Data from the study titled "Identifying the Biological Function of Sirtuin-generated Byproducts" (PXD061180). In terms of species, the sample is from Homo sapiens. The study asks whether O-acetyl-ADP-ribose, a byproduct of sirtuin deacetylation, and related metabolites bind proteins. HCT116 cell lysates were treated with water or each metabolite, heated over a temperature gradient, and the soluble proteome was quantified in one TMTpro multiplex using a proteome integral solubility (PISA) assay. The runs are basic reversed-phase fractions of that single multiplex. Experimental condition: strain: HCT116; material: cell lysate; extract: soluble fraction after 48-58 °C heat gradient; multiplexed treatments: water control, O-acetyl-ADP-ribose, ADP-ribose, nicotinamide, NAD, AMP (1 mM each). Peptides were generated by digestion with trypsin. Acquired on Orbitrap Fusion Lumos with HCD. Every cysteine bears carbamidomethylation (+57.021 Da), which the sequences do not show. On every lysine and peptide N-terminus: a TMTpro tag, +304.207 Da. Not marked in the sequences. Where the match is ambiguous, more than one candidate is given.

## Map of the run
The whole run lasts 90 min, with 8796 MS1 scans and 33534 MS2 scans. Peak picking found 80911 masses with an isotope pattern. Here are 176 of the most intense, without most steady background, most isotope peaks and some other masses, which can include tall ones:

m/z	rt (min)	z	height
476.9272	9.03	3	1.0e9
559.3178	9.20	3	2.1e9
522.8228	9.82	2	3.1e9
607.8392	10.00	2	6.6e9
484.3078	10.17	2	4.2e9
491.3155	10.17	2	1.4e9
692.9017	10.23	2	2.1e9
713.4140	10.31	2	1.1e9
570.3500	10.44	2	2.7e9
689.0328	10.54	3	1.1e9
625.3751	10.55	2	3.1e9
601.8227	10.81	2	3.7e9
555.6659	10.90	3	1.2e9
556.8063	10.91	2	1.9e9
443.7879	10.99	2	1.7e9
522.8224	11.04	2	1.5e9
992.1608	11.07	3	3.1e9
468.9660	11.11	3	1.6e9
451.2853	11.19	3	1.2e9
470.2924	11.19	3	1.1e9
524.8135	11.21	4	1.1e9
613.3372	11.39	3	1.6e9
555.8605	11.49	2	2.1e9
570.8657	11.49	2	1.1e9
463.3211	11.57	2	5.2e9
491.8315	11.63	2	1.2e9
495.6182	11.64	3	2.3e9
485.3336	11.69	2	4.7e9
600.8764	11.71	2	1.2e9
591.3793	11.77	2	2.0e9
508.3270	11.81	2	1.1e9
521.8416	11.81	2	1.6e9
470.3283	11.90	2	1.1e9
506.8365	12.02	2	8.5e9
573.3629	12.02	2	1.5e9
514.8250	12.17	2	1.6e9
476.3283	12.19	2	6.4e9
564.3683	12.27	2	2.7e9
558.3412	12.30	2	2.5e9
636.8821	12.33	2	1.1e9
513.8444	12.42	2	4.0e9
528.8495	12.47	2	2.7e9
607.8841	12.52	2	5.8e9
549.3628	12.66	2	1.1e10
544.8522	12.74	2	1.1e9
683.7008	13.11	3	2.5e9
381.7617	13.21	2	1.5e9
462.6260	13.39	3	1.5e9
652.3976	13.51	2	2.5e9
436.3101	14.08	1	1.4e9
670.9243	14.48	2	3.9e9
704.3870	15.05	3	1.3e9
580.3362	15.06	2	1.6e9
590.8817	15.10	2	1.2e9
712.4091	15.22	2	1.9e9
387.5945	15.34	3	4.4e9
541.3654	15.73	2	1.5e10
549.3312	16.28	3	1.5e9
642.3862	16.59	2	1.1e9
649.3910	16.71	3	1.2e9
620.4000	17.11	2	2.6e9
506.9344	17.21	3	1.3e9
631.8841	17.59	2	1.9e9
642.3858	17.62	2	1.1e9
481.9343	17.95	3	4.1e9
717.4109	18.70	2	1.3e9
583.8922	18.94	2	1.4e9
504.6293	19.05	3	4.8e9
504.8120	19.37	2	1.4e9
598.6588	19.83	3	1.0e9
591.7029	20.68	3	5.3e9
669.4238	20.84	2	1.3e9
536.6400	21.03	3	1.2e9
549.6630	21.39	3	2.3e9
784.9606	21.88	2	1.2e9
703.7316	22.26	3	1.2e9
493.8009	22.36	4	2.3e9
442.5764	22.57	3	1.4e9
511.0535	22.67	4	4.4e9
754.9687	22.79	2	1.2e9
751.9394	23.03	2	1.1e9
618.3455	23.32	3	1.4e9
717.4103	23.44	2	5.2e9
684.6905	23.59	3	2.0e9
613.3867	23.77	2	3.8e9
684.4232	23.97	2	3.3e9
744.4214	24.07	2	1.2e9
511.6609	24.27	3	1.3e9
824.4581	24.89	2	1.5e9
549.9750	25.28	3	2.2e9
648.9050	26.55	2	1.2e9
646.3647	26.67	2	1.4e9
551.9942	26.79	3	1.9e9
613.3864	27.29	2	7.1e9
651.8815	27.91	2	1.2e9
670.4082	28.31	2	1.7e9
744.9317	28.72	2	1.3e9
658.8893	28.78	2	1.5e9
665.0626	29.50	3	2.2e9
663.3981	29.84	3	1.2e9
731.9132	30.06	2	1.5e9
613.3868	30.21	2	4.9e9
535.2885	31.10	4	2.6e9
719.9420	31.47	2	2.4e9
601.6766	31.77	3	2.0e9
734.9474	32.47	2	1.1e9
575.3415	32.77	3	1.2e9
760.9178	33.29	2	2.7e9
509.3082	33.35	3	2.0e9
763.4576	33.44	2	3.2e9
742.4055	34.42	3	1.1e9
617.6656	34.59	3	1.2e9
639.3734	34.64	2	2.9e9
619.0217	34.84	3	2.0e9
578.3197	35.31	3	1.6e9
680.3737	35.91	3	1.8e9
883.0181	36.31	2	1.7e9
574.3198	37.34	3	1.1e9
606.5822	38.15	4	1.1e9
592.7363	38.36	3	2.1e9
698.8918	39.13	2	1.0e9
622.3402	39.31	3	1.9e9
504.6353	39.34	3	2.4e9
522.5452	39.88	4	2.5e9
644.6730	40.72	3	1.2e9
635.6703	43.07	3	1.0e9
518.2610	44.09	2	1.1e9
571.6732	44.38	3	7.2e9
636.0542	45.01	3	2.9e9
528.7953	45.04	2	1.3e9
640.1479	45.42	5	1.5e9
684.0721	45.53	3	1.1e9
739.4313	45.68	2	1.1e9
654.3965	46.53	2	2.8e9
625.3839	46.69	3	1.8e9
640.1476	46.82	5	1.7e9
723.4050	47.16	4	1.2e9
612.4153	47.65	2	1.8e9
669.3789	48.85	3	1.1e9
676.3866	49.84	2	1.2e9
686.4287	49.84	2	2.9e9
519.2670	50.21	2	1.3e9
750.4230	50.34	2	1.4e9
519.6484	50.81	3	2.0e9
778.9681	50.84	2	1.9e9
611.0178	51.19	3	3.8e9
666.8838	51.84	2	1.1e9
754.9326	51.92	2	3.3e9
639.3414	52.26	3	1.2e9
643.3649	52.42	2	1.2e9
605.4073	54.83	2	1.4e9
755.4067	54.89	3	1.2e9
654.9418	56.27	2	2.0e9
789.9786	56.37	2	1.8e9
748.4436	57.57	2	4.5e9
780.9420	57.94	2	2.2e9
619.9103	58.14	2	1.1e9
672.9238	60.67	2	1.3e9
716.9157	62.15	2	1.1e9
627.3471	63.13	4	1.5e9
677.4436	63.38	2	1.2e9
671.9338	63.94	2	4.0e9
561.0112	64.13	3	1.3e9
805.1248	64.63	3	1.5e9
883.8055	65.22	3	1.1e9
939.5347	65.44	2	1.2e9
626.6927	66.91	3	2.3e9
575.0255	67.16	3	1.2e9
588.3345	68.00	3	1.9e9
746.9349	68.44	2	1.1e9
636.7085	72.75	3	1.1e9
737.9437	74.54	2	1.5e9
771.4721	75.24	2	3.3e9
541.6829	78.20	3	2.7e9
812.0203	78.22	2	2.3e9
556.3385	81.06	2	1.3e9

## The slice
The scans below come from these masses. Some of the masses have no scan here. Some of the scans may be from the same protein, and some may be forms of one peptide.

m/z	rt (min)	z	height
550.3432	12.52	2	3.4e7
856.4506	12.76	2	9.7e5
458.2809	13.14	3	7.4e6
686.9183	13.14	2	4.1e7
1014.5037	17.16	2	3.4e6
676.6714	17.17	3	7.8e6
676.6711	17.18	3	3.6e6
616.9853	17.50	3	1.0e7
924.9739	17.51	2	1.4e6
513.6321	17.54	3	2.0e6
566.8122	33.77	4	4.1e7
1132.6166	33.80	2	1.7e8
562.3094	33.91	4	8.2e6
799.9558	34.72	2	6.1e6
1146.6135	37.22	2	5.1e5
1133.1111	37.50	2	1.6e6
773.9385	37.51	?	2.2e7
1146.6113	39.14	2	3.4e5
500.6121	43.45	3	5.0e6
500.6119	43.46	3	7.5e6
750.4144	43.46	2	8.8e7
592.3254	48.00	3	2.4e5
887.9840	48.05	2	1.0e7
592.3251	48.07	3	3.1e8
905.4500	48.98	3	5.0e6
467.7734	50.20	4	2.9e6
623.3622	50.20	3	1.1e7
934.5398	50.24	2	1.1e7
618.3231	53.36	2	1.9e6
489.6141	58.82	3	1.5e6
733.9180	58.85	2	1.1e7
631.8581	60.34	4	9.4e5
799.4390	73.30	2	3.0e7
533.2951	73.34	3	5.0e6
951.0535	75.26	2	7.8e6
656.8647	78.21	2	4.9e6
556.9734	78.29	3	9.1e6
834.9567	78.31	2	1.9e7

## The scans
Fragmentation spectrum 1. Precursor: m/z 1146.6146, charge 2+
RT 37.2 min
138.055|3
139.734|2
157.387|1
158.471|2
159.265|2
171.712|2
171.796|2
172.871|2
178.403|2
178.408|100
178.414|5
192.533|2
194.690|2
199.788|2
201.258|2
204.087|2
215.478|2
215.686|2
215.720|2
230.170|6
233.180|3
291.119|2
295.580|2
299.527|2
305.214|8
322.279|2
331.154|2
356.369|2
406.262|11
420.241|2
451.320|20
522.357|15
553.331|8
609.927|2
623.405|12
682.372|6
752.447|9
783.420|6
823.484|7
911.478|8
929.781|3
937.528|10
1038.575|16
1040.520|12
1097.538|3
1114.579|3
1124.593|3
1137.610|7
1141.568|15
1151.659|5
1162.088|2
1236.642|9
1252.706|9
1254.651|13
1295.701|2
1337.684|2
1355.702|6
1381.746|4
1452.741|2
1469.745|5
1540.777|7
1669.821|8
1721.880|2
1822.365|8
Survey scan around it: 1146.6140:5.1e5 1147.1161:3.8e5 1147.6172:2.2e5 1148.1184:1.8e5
Candidates: {"TFT(+27.99)TQETITNAETAK": 0.90}
Peak labels: y(1) (451.320) | y(2) (522.357) | y(3) (623.405) | y(4) (752.447) | y(5) (823.484) | y(6) (937.528) | y(7) (1038.575) | y(8) (1151.659) | y(9) (1252.706) | y(10) (1381.746) | b(1) (406.262) | b(2) (553.331) | b(3) (682.372) | b(4) (783.420) | b(5) (911.478) | b(6) (1040.520) | b(7) (1141.568) | b(8) (1254.651) | b(9) (1355.702) | b(10) (1469.745) | b(11) (1540.777) | b(12) (1669.821) | y(13)-18 (1721.880) | b(8)-18 (1236.642) | b(9)-18 (1337.684) | prec-18^2+ (1137.610) | tag ion (305.214)

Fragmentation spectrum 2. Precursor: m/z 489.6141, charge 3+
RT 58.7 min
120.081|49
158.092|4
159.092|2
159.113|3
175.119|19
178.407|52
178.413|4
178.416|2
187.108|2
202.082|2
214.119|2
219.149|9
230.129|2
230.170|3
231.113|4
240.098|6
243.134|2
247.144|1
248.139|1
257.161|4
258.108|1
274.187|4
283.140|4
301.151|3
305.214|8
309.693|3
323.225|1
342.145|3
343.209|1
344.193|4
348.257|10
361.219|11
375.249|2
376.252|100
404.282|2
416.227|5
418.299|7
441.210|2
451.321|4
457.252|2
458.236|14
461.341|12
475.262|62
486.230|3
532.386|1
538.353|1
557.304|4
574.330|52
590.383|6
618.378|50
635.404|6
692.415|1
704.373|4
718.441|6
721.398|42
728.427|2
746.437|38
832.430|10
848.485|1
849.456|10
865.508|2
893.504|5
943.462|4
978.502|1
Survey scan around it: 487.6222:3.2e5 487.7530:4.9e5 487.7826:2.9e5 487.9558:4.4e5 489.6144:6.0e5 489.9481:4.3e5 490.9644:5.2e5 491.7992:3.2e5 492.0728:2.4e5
Candidates: {"ALEQFVNSVR": 0.99}
Peak labels: y(1) (175.119) | y(2) (274.187) | y(3) (361.219) | y(4) (475.262) | y(5) (574.330) | y(6) (721.398) | y(7) (849.456) | y(8) (978.502) | b(1) (376.252) | b(3) (618.378) | b(4) (746.437) | b(5) (893.504) | y(1)-17 (158.092) | y(2)-17 (257.161) | y(3)-18 (343.209) | y(3)-17 (344.193) | y(4)-18 (457.252) | y(4)-17 (458.236) | y(5)-17 (557.304) | y(6)-17 (704.373) | y(7)-17 (832.430) | y(7)-18^2+ (416.227) | b(4)-18 (728.427) | a(1) (348.257) | a(2) (461.341) | a(3) (590.383) | a(4) (718.441) | a(5) (865.508) | int SV-28 (159.113) | int SV (187.108) | int NS (202.082) | int VN (214.119) | int FV-28 (219.149) | int EQ-18 (240.098) | int LE (243.134) | int FV (247.144) | int EQ (258.108) | int VNS-18 (283.140) | int VNS (301.151) | Imm-F (120.081) | tag ion (305.214)

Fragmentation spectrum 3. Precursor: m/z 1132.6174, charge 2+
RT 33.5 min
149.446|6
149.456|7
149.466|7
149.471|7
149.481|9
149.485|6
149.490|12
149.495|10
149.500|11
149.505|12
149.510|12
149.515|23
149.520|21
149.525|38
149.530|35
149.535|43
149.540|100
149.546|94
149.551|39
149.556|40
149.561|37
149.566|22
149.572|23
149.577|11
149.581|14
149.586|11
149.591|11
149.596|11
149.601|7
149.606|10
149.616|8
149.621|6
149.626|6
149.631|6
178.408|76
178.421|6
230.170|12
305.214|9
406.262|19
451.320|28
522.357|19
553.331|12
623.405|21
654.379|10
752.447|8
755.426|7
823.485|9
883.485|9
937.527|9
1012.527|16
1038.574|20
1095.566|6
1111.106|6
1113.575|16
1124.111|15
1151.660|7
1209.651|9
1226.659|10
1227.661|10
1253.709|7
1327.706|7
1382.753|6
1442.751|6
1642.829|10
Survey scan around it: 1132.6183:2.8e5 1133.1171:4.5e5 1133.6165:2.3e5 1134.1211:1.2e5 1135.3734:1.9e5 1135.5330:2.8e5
Relative to scan 1, this peptide measures about 27.99 Da lighter. Shared peaks include that scan's y(1), y(2), y(3), y(4), y(5), y(6), y(7) and y(8). Moved by the same mass: scan 1's b(3) to 654.379, b(4) to 755.426, b(5) to 883.485, b(6) to 1012.527, b(7) to 1113.575.
Candidates: {"TFTTQETITNAETAK": 0.99}
Peak labels: y(1) (451.320) | y(2) (522.357) | y(3) (623.405) | y(4) (752.447) | y(5) (823.485) | y(6) (937.527) | y(7) (1038.574) | y(8) (1151.660) | b(1) (406.262) | b(2) (553.331) | b(3) (654.379) | b(4) (755.426) | b(5) (883.485) | b(6) (1012.527) | b(7) (1113.575) | b(8) (1226.659) | b(9) (1327.706) | b(7)-18 (1095.566) | prec-17^2+ (1124.111) | tag ion (305.214) | b(8) iso1 (1227.661)

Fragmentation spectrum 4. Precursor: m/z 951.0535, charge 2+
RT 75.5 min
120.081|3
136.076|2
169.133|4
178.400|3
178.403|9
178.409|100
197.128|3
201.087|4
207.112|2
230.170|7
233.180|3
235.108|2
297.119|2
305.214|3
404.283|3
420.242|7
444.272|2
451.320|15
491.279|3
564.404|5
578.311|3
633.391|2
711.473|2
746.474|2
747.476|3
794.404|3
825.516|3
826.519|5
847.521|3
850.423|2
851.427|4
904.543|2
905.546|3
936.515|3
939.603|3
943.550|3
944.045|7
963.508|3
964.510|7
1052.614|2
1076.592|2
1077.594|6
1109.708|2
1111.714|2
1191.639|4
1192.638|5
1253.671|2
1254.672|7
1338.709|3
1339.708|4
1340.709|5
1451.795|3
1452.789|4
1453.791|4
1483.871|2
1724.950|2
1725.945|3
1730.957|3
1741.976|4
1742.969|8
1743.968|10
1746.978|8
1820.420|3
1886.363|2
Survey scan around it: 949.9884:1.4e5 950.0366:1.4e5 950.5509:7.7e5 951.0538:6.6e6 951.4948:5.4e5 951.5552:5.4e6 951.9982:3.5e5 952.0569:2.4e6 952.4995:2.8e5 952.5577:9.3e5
Candidates: {"DASTNGLINFIK": 0.90}
Peak labels: y(1) (451.320) | y(2) (564.404) | y(3) (711.473) | y(4) (825.516) | b(1) (420.242) | b(2) (491.279) | b(3) (578.311) | b(6) (850.423) | b(7) (963.508) | b(8) (1076.592) | Imm-F (120.081) | tag ion (305.214)

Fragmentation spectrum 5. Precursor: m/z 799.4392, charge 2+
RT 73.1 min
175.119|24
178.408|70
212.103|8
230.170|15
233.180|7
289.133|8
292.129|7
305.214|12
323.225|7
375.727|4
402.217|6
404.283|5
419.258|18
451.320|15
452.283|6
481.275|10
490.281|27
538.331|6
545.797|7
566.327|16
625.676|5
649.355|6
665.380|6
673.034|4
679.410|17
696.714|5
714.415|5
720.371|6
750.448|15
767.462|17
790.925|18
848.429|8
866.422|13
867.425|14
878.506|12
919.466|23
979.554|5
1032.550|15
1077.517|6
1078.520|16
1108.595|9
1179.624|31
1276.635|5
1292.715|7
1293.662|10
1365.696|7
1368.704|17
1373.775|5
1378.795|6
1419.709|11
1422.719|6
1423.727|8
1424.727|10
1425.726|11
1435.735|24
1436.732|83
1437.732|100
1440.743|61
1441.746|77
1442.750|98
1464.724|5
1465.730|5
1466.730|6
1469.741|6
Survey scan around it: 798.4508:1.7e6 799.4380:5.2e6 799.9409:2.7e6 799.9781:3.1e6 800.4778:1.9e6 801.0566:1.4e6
Candidates: {"NFLAQTEALMR": 0.99}
Peak labels: y(1) (175.119) | y(4) (490.281) | y(6) (720.371) | y(7) (848.429) | y(8) (919.466) | y(9) (1032.550) | b(1) (419.258) | b(2) (566.327) | b(3) (679.410) | b(4) (750.448) | b(5) (878.506) | b(6) (979.554) | b(7) (1108.595) | b(8) (1179.624) | b(9) (1292.715) | y(2)-17 (289.133) | y(3)-17 (402.217) | a(2) (538.331) | prec-17^2+ (790.925) | tag ion (305.214)

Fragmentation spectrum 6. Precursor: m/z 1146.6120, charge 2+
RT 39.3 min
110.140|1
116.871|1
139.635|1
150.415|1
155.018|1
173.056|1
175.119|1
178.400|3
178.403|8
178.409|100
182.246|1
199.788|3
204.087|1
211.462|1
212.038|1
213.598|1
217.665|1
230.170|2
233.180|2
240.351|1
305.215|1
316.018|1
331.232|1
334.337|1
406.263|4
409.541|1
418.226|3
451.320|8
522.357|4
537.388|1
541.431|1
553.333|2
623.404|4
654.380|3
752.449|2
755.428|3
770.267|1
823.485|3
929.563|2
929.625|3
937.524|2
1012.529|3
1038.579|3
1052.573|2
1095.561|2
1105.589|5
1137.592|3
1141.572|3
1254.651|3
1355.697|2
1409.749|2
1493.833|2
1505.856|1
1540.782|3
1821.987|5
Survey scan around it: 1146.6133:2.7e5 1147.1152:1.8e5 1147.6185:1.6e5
Same precursor as scan 1, but 2 min later. A modification may sit on another residue here, which would move the fragments between the two sites. The peaks in common include scan 1's b(11), y(1), y(2), y(3), y(4), y(5), y(6) and y(7).
Candidates: {"TFTTQET(+27.99)ITNAETAK": 0.90}
Peak labels: y(1) (451.320) | y(2) (522.357) | y(3) (623.404) | y(4) (752.449) | y(5) (823.485) | y(6) (937.524) | y(7) (1038.579) | y(10) (1409.749) | b(1) (406.263) | b(2) (553.333) | b(3) (654.380) | b(4) (755.428) | b(6) (1012.529) | b(7) (1141.572) | b(8) (1254.651) | b(9) (1355.697) | b(11) (1540.782) | tag ion (305.215)

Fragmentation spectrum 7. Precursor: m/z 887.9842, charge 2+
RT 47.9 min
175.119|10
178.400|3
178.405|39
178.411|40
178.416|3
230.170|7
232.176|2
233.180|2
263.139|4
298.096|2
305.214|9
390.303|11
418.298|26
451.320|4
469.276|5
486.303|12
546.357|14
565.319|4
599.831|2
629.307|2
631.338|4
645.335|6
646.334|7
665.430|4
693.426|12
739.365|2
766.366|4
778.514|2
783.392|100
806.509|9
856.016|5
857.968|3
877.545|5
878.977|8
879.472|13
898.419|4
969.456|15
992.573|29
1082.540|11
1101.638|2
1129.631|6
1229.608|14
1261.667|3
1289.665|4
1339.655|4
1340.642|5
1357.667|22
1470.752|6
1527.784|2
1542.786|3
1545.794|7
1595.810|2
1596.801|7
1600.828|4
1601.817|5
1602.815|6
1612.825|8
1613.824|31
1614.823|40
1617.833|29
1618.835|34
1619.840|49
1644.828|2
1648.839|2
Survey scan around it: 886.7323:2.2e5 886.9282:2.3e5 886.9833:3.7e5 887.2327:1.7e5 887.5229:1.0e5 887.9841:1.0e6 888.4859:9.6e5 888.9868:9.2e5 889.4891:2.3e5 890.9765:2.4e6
Candidates: {"LQFIADHCPTLR": 0.99}
Peak labels: y(1) (175.119) | y(4) (486.303) | y(5) (646.334) | y(6) (783.392) | y(7) (898.419) | y(8) (969.456) | y(9) (1082.540) | y(10) (1229.608) | y(11) (1357.667) | b(1) (418.298) | b(2) (546.357) | b(3) (693.426) | b(4) (806.509) | b(5) (877.545) | b(6) (992.573) | b(7) (1129.631) | b(7)^2+ (565.319) | b(8) (1289.665) | b(8)^2+ (645.335) | y(4)-17 (469.276) | y(5)-17 (629.307) | y(6)-17 (766.366) | y(11)-18 (1339.655) | y(11)-17 (1340.642) | a(1) (390.303) | a(3) (665.430) | a(4) (778.514) | a(7) (1101.638) | a(8) (1261.667) | prec-18^2+ (878.977) | prec-17^2+ (879.472) | int HC (298.096) | tag ion (305.214)

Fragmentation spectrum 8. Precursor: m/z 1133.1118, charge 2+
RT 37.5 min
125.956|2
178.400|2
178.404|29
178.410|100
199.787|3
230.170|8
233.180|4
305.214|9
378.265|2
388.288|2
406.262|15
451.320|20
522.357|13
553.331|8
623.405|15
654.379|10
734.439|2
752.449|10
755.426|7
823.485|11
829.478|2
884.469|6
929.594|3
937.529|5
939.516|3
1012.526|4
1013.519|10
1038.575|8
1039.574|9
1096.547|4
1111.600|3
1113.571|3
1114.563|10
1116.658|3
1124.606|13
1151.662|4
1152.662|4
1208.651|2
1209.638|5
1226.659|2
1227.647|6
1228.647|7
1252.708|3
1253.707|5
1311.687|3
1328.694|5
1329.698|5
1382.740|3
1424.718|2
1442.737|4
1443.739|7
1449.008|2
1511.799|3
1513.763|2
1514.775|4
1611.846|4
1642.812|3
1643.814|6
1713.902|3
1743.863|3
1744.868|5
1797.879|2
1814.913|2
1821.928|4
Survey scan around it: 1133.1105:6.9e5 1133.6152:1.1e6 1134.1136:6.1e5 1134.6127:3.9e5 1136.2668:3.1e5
Compared with scan 3, the neutral mass is about 0.99 Da heavier. The peaks in common include scan 3's y(1), y(2), y(3), y(4), y(5), y(6), y(7) and y(8). Moved by the same mass: that scan's b(5) to 884.469, b(6) to 1013.519, b(7) to 1114.563, b(8) to 1227.647, b(9) to 1328.694.
Candidates: {"TFTTQ(+0.98)ETITNAETAK": 0.98}
Peak labels: y(1) (451.320) | y(2) (522.357) | y(3) (623.405) | y(4) (752.449) | y(5) (823.485) | y(6) (937.529) | y(7) (1038.575) | y(8) (1151.662) | y(9) (1252.708) | y(12) (1611.846) | b(1) (406.262) | b(2) (553.331) | b(3) (654.379) | b(4) (755.426) | b(5) (884.469) | b(6) (1013.519) | b(7) (1114.563) | b(8) (1227.647) | b(9) (1328.694) | b(10) (1442.737) | b(11) (1513.763) | b(12) (1642.812) | b(13) (1743.863) | b(14) (1814.913) | y(4)-18 (734.439) | b(7)-18 (1096.547) | b(8)-18 (1209.638) | b(10)-18 (1424.718) | b(14)-17 (1797.879) | a(1) (378.265) | prec-17^2+ (1124.606) | tag ion (305.214) | y(7) iso1 (1039.574) | y(8) iso1 (1152.662) | b(8) iso1 (1228.647) | y(9) iso1 (1253.707) | b(9) iso1 (1329.698) | b(13) iso1 (1744.868)

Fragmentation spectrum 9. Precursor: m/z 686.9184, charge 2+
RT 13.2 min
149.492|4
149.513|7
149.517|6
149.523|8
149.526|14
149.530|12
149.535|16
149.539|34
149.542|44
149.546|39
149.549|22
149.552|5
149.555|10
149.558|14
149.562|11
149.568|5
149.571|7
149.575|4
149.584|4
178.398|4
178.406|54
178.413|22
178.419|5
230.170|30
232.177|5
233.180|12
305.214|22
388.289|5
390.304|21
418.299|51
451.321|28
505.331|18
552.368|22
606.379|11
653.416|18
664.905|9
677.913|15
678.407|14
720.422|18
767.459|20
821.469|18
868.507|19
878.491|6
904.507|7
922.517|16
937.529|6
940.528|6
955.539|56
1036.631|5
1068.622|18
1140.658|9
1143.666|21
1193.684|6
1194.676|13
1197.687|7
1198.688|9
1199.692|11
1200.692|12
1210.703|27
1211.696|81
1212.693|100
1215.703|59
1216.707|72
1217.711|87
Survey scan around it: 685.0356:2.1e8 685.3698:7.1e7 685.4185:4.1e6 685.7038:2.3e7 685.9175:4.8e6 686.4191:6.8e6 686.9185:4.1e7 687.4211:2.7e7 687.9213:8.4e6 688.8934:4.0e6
Candidates: {"LSTNTTK": 0.99}
Peak labels: y(1) (451.321) | y(2) (552.368) | y(3) (653.416) | y(4) (767.459) | y(5) (868.507) | y(6) (955.539) | b(1) (418.299) | b(2) (505.331) | b(3) (606.379) | b(4) (720.422) | b(5) (821.469) | b(6) (922.517) | y(6)-18 (937.529) | b(6)-18 (904.507) | a(1) (390.304) | prec-18^2+ (677.913) | prec-17^2+ (678.407) | tag ion (305.214)

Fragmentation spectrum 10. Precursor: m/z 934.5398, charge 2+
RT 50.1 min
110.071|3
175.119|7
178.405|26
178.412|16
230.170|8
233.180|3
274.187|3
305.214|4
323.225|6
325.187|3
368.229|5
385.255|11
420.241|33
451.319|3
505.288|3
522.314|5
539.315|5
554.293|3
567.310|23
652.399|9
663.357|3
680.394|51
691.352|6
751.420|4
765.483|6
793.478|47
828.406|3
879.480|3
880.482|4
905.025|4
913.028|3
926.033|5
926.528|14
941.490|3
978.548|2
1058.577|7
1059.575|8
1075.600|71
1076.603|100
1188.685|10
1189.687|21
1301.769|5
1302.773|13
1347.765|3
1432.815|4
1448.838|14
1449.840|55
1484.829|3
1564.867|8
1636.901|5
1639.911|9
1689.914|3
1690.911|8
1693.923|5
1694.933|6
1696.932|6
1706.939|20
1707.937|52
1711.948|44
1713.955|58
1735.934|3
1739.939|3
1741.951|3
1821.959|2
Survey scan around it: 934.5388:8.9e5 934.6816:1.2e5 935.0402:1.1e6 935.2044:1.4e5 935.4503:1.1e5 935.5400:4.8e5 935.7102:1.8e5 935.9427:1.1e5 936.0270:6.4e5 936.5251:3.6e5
Candidates: {"DFLIPVQTQHPIR": 0.99}
Peak labels: y(1) (175.119) | y(3) (385.255) | y(4) (522.314) | y(6) (751.420) | y(7) (879.480) | y(8) (978.548) | y(9) (1075.600) | y(10) (1188.685) | y(11) (1301.769) | y(12) (1448.838) | b(1) (420.241) | b(2) (567.310) | b(3) (680.394) | b(4) (793.478) | y(3)-17 (368.229) | y(4)-17 (505.288) | y(9)-17 (1058.577) | a(2) (539.315) | a(3) (652.399) | a(4) (765.483) | prec-17^2+ (926.033) | int PVQ (325.187) | int PVQTQ (554.293) | int PVQTQH (691.352) | Imm-H (110.071) | tag ion (305.214) | y(9)-17 iso1 (1059.575)

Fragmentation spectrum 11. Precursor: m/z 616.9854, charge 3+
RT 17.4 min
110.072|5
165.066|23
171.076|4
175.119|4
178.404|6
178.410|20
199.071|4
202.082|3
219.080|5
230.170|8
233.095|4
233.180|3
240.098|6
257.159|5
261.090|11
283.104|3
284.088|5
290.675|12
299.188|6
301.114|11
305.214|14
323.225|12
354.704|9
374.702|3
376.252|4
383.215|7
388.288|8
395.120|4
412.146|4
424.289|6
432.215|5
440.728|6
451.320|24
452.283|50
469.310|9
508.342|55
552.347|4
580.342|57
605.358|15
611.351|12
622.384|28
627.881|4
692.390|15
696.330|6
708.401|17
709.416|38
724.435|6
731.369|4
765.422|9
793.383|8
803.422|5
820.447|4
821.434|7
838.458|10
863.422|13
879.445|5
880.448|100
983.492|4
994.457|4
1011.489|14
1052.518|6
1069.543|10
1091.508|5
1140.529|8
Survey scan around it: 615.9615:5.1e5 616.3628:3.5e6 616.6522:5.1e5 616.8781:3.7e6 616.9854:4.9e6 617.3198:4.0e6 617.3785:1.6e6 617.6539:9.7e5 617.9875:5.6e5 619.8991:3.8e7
Candidates: {"FQQGDMESNGK": 0.99}
Peak labels: y(1) (451.320) | y(2) (508.342) | y(3) (622.384) | y(4) (709.416) | y(5) (838.458) | b(1) (452.283) | b(2) (580.342) | b(3) (708.401) | b(4) (765.422) | b(5) (880.448) | b(6) (1011.489) | b(7) (1140.529) | y(3)-17 (605.358) | y(4)-17 (692.390) | y(5)-18 (820.447) | y(5)-17 (821.434) | b(5)-17 (863.422) | b(6)-17 (994.457) | a(1) (424.289) | a(2) (552.347) | a(6) (983.492) | int SN (202.082) | int ME-28 (233.095) | int ME (261.090) | int QGD (301.114) | tag ion (305.214)

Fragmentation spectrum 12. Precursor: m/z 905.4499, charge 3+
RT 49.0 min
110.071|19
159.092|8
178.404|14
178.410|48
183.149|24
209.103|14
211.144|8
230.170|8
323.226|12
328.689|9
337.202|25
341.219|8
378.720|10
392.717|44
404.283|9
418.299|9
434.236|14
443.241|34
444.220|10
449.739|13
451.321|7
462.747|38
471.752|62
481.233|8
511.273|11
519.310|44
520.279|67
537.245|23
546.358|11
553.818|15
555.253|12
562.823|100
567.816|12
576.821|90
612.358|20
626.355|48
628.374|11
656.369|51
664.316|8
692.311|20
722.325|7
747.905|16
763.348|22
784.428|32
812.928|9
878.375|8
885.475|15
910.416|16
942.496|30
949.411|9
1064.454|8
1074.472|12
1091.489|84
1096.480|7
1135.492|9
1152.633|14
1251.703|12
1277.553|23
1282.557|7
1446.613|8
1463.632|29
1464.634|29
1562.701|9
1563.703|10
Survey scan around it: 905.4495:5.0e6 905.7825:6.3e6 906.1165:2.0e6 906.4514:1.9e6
Candidates: {"VDHQTGPIVWGEPGTNGQHAFY": 0.99}
Peak labels: y(4) (537.245) | y(6) (722.325) | y(10) (1091.489) | y(12) (1277.553) | y(13) (1463.632) | y(14) (1562.701) | b(1) (404.283) | b(2) (519.310) | b(3) (656.369) | b(3)^2+ (328.689) | b(4) (784.428) | b(4)^2+ (392.717) | b(5) (885.475) | b(5)^2+ (443.241) | b(6) (942.496) | b(6)^2+ (471.752) | b(7)^2+ (520.279) | b(8) (1152.633) | b(8)^2+ (576.821) | b(9) (1251.703) | b(9)^2+ (626.355) | b(11)^2+ (747.905) | y(10)-17 (1074.472) | y(13)-17 (1446.613) | b(5)-18^2+ (434.236) | b(6)-18^2+ (462.747) | b(7)-18^2+ (511.273) | b(8)-18^2+ (567.816) | a(3) (628.374) | int PI-28 (183.149) | int HA (209.103) | int PI (211.144) | int PGTNGQ (555.253) | Imm-H (110.071) | Imm-W (159.092) | y(13) iso1 (1464.634) | y(14) iso1 (1563.703)

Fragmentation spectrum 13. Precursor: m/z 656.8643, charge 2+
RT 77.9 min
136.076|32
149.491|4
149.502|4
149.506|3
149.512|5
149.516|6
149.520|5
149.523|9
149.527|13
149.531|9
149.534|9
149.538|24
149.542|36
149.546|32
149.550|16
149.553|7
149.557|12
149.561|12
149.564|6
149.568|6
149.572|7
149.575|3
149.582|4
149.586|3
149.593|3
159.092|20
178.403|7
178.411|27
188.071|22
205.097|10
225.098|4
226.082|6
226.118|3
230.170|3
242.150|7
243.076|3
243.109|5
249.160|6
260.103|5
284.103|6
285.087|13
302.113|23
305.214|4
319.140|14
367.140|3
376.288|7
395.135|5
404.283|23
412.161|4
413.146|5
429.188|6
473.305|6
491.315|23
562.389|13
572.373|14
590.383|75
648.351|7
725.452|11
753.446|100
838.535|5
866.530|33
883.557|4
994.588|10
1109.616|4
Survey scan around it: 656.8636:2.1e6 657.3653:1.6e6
Candidates: {"VSVYLQNW": 0.99}
Peak labels: y(1) (205.097) | y(2) (319.140) | b(1) (404.283) | b(2) (491.315) | b(3) (590.383) | b(4) (753.446) | b(5) (866.530) | b(6) (994.588) | y(2)-17 (302.113) | y(3)-18 (429.188) | b(2)-18 (473.305) | b(3)-18 (572.373) | a(1) (376.288) | a(3) (562.389) | a(4) (725.452) | a(5) (838.535) | prec-17^2+ (648.351) | int LQ (242.150) | int QN (243.109) | Imm-Y (136.076) | Imm-W (159.092) | tag ion (305.214)

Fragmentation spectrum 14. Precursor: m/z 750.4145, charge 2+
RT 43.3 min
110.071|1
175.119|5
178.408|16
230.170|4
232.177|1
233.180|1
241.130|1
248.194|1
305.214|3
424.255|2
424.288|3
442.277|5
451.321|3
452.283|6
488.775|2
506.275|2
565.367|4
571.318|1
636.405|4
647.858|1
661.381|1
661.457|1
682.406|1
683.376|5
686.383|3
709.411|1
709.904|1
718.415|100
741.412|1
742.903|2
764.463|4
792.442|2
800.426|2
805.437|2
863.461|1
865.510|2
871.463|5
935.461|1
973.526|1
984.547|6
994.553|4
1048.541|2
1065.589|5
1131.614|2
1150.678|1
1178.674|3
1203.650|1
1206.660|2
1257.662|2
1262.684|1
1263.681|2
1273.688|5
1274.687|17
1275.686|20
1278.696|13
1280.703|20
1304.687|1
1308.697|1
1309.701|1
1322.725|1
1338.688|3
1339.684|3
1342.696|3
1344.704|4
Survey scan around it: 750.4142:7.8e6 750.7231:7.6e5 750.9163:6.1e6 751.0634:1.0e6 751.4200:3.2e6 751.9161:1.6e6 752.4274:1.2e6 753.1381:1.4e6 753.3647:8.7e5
Candidates: {"FLAQTEALM(+15.99)R": 0.90}
Peak labels: y(1) (175.119) | y(4) (506.275) | y(8) (935.461) | y(9) (1048.541) | b(1) (452.283) | b(2) (565.367) | b(3) (636.405) | b(4) (764.463) | b(5) (865.510) | b(6) (994.553) | b(7) (1065.589) | b(8) (1178.674) | y(4)-64 (442.277) | y(5)-64 (571.318) | y(7)-64 (800.426) | y(8)-64 (871.463) | y(9)-64 (984.547) | a(1) (424.288) | a(8) (1150.678) | prec-64^2+ (718.415) | prec-18^2+ (741.412) | tag ion (305.214)

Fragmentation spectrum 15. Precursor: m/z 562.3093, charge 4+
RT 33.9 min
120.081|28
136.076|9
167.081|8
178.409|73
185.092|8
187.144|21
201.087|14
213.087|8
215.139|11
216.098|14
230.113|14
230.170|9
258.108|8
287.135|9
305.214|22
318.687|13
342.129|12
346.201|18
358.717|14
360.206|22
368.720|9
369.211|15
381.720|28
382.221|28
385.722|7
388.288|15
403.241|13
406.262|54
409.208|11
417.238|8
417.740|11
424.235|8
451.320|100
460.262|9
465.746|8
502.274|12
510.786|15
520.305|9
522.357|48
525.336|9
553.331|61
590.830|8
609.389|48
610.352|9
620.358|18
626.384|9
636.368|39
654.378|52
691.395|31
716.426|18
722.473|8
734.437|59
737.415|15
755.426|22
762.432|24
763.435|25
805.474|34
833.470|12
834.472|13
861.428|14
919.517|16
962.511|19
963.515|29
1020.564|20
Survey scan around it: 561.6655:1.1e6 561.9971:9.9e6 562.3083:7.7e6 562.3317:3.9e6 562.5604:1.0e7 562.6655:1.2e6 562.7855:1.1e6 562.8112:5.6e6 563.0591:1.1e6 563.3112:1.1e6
Against scan 3, this peptide measures about 18.01 Da lighter. Shared peaks include that scan's b(1), b(2), b(3), b(4), y(1) and y(2). Moved by the same mass: scan 3's y(4) to 734.437, y(5) to 805.474, y(6) to 919.517, y(7) to 1020.564.
Candidates: {"TFTTQETITNAET(-18.01)AK": 0.55, "TFTTQETITNAE(-18.01)TAK": 0.35}
The fragments leave the site open.
Peak labels for the leading candidate: y(1) (451.320) | y(2) (522.357) | y(4) (734.437) | y(5) (805.474) | y(5)^2+ (403.241) | y(6) (919.517) | y(6)^2+ (460.262) | y(7) (1020.564) | y(7)^2+ (510.786) | b(1) (406.262) | b(2) (553.331) | b(3) (654.378) | b(4) (755.426) | y(4)-18 (716.426) | y(4)-18^2+ (358.717) | y(7)-17^2+ (502.274) | b(3)-18 (636.368) | b(4)-18 (737.415) | a(2) (525.336) | a(3) (626.384) | int ET(-18.01)-28 (185.092) | int TI-28 (187.144) | int AE (201.087) | int ET(-18.01) (213.087) | int TI (215.139) | int TN (216.098) | int TQ (230.113) | int QE (258.108) | int TNA (287.135) | Imm-F (120.081) | tag ion (305.214)

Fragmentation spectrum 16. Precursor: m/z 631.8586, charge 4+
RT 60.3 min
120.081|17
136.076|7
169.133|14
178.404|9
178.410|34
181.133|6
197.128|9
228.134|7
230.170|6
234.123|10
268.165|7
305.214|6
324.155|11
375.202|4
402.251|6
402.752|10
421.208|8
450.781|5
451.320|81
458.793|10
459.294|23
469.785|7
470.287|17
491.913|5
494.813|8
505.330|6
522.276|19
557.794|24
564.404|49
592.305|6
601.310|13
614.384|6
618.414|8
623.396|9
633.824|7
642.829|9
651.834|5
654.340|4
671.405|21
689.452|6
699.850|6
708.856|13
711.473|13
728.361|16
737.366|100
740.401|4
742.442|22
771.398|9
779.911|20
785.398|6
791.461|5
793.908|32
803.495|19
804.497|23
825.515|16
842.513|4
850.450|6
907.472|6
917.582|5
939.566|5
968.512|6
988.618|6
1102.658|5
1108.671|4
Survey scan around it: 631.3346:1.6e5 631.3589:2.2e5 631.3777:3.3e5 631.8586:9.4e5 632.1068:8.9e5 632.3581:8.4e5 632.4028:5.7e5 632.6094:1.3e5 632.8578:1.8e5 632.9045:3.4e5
Against scan 4, this peptide measures about 623.31 Da heavier. Shared peaks include that scan's y(1), y(2), y(3) and y(4).
Candidates: {"AQVTSHDASTNGLINFIK": 0.99}
Peak labels: y(1) (451.320) | y(2) (564.404) | y(3) (711.473) | y(4) (825.515) | b(5) (791.461) | b(7)^2+ (522.276) | b(8)^2+ (557.794) | b(9)^2+ (601.310) | b(10)^2+ (651.834) | b(11)^2+ (708.856) | b(12)^2+ (737.366) | b(13)^2+ (793.908) | b(14)^2+ (850.450) | b(15)^2+ (907.472) | b(9)-18^2+ (592.305) | b(10)-18^2+ (642.829) | b(11)-18^2+ (699.850) | b(12)-18^2+ (728.361) | b(13)-17^2+ (785.398) | int QV (228.134) | int INF (375.202) | Imm-F (120.081) | tag ion (305.214)

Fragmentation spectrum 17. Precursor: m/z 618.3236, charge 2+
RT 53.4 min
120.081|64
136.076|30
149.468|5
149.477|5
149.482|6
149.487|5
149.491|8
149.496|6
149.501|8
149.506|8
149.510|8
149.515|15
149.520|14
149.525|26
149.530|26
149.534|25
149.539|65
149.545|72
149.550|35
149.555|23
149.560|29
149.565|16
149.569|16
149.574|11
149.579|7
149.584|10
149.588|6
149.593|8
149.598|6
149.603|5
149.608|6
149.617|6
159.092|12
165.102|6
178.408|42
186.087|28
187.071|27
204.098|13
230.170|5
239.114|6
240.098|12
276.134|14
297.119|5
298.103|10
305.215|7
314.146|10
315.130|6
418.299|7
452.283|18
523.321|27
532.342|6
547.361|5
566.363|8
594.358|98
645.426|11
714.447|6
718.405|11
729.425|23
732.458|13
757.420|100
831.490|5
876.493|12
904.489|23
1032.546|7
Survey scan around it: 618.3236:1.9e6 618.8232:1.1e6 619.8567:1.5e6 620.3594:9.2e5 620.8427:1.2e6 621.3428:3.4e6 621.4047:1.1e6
Candidates: {"FAAYFQQG": 0.99}
Peak labels: y(2) (204.098) | b(1) (452.283) | b(2) (523.321) | b(3) (594.358) | b(4) (757.420) | b(5) (904.489) | b(6) (1032.546) | y(2)-18 (186.087) | y(2)-17 (187.071) | y(3)-18 (314.146) | y(3)-17 (315.130) | a(3) (566.363) | a(4) (729.425) | a(5) (876.493) | Imm-F (120.081) | Imm-Y (136.076) | tag ion (305.215)

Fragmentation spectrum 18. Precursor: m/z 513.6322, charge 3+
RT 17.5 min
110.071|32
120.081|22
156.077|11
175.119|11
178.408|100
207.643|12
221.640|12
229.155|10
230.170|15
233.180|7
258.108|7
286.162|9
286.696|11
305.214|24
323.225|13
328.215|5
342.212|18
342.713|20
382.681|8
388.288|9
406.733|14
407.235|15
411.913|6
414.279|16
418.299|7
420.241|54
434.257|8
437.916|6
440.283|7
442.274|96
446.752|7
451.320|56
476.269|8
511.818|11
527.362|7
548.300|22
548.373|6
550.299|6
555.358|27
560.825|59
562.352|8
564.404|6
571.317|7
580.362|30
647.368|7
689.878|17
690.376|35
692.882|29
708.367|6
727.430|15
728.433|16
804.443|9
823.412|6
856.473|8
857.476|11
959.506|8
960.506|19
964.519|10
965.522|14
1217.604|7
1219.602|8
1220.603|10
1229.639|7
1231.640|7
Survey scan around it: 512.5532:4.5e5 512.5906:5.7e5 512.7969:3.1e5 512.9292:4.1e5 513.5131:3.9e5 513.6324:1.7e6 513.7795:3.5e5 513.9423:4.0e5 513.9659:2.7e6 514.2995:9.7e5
Candidates: {"HIQEFEK": 0.99}
Peak labels: y(1) (451.320) | y(2) (580.362) | y(3) (727.430) | y(4) (856.473) | y(4)^3+ (286.162) | b(1) (442.274) | b(1)^2+ (221.640) | b(2) (555.358) | b(3)^2+ (342.212) | b(4)^2+ (406.733) | y(2)-18 (562.352) | a(1) (414.279) | a(2) (527.362) | Imm-H (110.071) | Imm-F (120.081) | tag ion (305.214) | b(4)^2+ iso1 (407.235)

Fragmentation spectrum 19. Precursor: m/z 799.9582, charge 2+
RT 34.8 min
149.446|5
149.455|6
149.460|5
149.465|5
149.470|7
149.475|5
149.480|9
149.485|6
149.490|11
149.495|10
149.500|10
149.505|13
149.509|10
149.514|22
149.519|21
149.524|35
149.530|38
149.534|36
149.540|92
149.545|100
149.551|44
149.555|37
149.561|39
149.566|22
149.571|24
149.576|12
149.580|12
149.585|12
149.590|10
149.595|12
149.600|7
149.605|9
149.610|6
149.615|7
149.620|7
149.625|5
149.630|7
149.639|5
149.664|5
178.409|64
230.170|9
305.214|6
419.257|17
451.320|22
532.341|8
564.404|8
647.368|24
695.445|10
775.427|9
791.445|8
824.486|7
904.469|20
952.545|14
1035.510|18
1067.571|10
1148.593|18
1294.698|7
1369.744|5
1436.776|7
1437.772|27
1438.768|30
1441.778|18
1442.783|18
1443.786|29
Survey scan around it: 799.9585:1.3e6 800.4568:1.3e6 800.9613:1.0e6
Candidates: {"NIDQEMLK": 0.99}
Peak labels: y(1) (451.320) | y(2) (564.404) | y(3) (695.445) | y(4) (824.486) | y(5) (952.545) | y(6) (1067.571) | b(1) (419.257) | b(2) (532.341) | b(3) (647.368) | b(4) (775.427) | b(5) (904.469) | b(6) (1035.510) | b(7) (1148.593) | prec-17^2+ (791.445) | tag ion (305.214)

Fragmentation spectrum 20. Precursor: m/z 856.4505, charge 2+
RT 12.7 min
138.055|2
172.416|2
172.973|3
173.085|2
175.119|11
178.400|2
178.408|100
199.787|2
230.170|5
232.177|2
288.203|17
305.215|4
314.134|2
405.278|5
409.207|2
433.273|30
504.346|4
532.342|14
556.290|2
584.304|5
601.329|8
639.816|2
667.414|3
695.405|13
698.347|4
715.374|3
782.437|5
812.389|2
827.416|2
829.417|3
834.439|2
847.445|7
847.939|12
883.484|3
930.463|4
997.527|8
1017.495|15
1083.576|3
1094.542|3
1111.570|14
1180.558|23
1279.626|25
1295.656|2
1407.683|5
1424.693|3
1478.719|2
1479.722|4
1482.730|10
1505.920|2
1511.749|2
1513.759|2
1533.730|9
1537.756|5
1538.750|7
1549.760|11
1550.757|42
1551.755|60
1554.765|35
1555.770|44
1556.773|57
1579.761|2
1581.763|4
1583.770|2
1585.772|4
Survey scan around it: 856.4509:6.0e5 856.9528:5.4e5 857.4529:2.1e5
Candidates: {"QVYSTNNPSELR": 0.99}
Peak labels: y(1) (175.119) | y(2) (288.203) | y(5) (601.329) | y(6) (715.374) | y(7) (829.417) | y(8) (930.463) | y(9) (1017.495) | y(10) (1180.558) | y(11) (1279.626) | b(1) (433.273) | b(2) (532.342) | b(3) (695.405) | b(4) (782.437) | b(5) (883.484) | b(6) (997.527) | b(7) (1111.570) | b(9) (1295.656) | b(10) (1424.693) | y(5)-17 (584.304) | y(6)-17 (698.347) | y(7)-17 (812.389) | b(7)-17 (1094.542) | b(10)-17 (1407.683) | a(1) (405.278) | a(2) (504.346) | a(3) (667.414) | a(7) (1083.576) | prec-18^2+ (847.445) | prec-17^2+ (847.939) | int PSE (314.134) | tag ion (305.215)

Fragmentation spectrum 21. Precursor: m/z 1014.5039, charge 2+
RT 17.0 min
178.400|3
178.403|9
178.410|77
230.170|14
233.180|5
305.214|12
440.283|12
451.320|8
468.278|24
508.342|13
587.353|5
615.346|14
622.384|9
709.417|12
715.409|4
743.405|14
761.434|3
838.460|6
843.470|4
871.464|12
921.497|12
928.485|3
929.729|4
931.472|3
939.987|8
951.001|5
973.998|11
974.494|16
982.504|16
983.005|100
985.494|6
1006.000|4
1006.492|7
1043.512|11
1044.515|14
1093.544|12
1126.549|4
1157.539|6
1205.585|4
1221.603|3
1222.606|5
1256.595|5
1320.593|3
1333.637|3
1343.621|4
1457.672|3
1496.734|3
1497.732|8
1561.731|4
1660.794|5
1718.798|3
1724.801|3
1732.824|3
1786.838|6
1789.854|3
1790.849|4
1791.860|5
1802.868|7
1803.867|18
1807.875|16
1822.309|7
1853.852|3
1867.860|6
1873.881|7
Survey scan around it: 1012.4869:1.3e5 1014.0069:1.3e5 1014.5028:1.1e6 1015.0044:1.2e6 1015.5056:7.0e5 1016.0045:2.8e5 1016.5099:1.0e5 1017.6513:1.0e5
Against scan 11, this peptide measures about 179.06 Da heavier. Shared peaks include scan 11's y(1), y(2), y(3), y(4) and y(5).
Candidates: {"YFQQGDM(+15.99)ESNGK": 0.99}
Peak labels: y(1) (451.320) | y(2) (508.342) | y(3) (622.384) | y(4) (709.417) | y(5) (838.460) | y(6) (985.494) | y(8) (1157.539) | b(1) (468.278) | b(2) (615.346) | b(3) (743.405) | b(4) (871.464) | b(5) (928.485) | b(6) (1043.512) | y(6)-64 (921.497) | y(8)-64 (1093.544) | y(9)-64 (1221.603) | y(11)-64 (1496.734) | b(7)-64 (1126.549) | a(1) (440.283) | a(2) (587.353) | a(3) (715.409) | a(4) (843.470) | prec-64^2+ (982.504) | tag ion (305.214) | b(6) iso1 (1044.515)

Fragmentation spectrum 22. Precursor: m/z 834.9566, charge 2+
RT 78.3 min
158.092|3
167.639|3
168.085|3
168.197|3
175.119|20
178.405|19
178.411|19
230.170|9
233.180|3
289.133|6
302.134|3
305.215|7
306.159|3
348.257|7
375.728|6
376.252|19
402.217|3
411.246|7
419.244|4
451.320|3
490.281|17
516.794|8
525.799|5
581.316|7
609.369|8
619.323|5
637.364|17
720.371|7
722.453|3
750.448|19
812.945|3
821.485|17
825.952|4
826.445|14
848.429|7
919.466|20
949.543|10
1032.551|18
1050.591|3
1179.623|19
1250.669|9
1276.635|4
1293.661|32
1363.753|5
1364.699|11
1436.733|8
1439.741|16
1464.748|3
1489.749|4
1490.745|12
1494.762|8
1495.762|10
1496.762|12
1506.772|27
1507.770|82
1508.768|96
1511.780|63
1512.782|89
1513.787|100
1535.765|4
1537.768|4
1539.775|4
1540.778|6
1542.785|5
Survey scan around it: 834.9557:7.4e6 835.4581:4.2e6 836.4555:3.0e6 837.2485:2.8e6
Compared with scan 5, this peptide measures about 71.03 Da heavier. Recurring here: that scan's y(1), y(4), y(6), y(7), y(8) and y(9). Shifted by that mass: scan 5's b(2) to 637.364 (b(3) here), b(3) to 750.448 (b(4) here), b(4) to 821.485 (b(5) here), b(5) to 949.543 (b(6) here), b(6) to 1050.591 (b(7) here).
Candidates: {"ANFLAQTEALMR": 0.99}
Peak labels: y(1) (175.119) | y(2) (306.159) | y(3) (419.244) | y(4) (490.281) | y(5) (619.323) | y(6) (720.371) | y(7) (848.429) | y(8) (919.466) | y(9) (1032.551) | y(11) (1293.661) | b(1) (376.252) | b(3) (637.364) | b(4) (750.448) | b(5) (821.485) | b(6) (949.543) | b(7) (1050.591) | b(8) (1179.623) | b(9) (1250.669) | b(10) (1363.753) | y(1)-17 (158.092) | y(2)-17 (289.133) | y(3)-17 (402.217) | y(11)-17 (1276.635) | a(1) (348.257) | a(3) (609.369) | a(4) (722.453) | prec-18^2+ (825.952) | prec-17^2+ (826.445) | int TEA (302.134) | tag ion (305.215)

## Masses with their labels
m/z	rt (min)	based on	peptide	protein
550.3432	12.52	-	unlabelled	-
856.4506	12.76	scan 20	QVYSTNNPSELR	COPS3
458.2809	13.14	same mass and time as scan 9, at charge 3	LSTNTTK	GPI
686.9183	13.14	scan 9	LSTNTTK	GPI
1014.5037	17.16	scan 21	YFQQGDM(+15.99)ESNGK	GPI
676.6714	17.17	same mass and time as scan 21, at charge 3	YFQQGDM(+15.99)ESNGK	GPI
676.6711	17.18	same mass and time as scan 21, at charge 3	YFQQGDM(+15.99)ESNGK	GPI
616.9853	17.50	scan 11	FQQGDMESNGK	GPI
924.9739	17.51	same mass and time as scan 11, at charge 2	FQQGDMESNGK	GPI
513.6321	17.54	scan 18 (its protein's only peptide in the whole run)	HIQEFEK	RB1CC1 (rests on one peptide)
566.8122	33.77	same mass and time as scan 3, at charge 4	TFTTQETITNAETAK	GPI
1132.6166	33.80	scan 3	TFTTQETITNAETAK	GPI
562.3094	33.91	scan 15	TFTTQETITNAET(-18.01)AK (site uncertain)	GPI
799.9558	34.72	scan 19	NIDQEMLK	COPS3
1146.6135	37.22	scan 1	TFT(+27.99)TQETITNAETAK	GPI
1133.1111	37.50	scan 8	TFTTQ(+0.98)ETITNAETAK	GPI
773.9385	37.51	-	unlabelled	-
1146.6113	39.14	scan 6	TFTTQET(+27.99)ITNAETAK	GPI
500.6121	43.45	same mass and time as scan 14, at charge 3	FLAQTEALM(+15.99)R	GPI
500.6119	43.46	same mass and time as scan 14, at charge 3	FLAQTEALM(+15.99)R	GPI
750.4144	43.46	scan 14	FLAQTEALM(+15.99)R	GPI
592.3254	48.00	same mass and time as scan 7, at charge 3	LQFIADHCPTLR	GPS1
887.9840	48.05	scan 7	LQFIADHCPTLR	GPS1
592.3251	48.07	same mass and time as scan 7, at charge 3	LQFIADHCPTLR	GPS1
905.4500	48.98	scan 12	VDHQTGPIVWGEPGTNGQHAFY	GPI
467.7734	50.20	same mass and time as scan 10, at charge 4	DFLIPVQTQHPIR	GPI
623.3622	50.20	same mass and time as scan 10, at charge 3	DFLIPVQTQHPIR	GPI
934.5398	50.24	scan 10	DFLIPVQTQHPIR	GPI
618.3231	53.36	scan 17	FAAYFQQG	GPI
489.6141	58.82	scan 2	ALEQFVNSVR	COPS3
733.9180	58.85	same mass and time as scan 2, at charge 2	ALEQFVNSVR	COPS3
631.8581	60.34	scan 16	AQVTSHDASTNGLINFIK	GPI
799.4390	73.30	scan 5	NFLAQTEALMR	GPI
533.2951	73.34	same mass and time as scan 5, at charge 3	NFLAQTEALMR	GPI
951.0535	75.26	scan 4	DASTNGLINFIK	GPI
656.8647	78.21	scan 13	VSVYLQNW	GPS1
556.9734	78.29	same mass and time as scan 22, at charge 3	ANFLAQTEALMR	GPI
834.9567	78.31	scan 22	ANFLAQTEALMR	GPI

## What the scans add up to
- Scans 1, 3, 4, 5, 6, 8, 9, 10, 11, 12, 14, 15, 16, 17, 21 and 22: 12 peptides of Glucose-6-phosphate isomerase (GPI, P06744). These scans cover residues 212-226, 246-252, 348-362, 371-392, 405-417, 427-438 and 533-550 of its 558 residues.
- Scans 2, 19 and 20: 3 peptides of COP9 signalosome complex subunit 3 (COPS3, Q9UNS2). These scans cover residues 4-13, 265-276 and 375-382 of its 423 residues.
- Scans 7 and 13: 2 peptides of COP9 signalosome complex subunit 1 (GPS1, Q13098). These scans cover residues 60-71 and 208-215 of its 491 residues.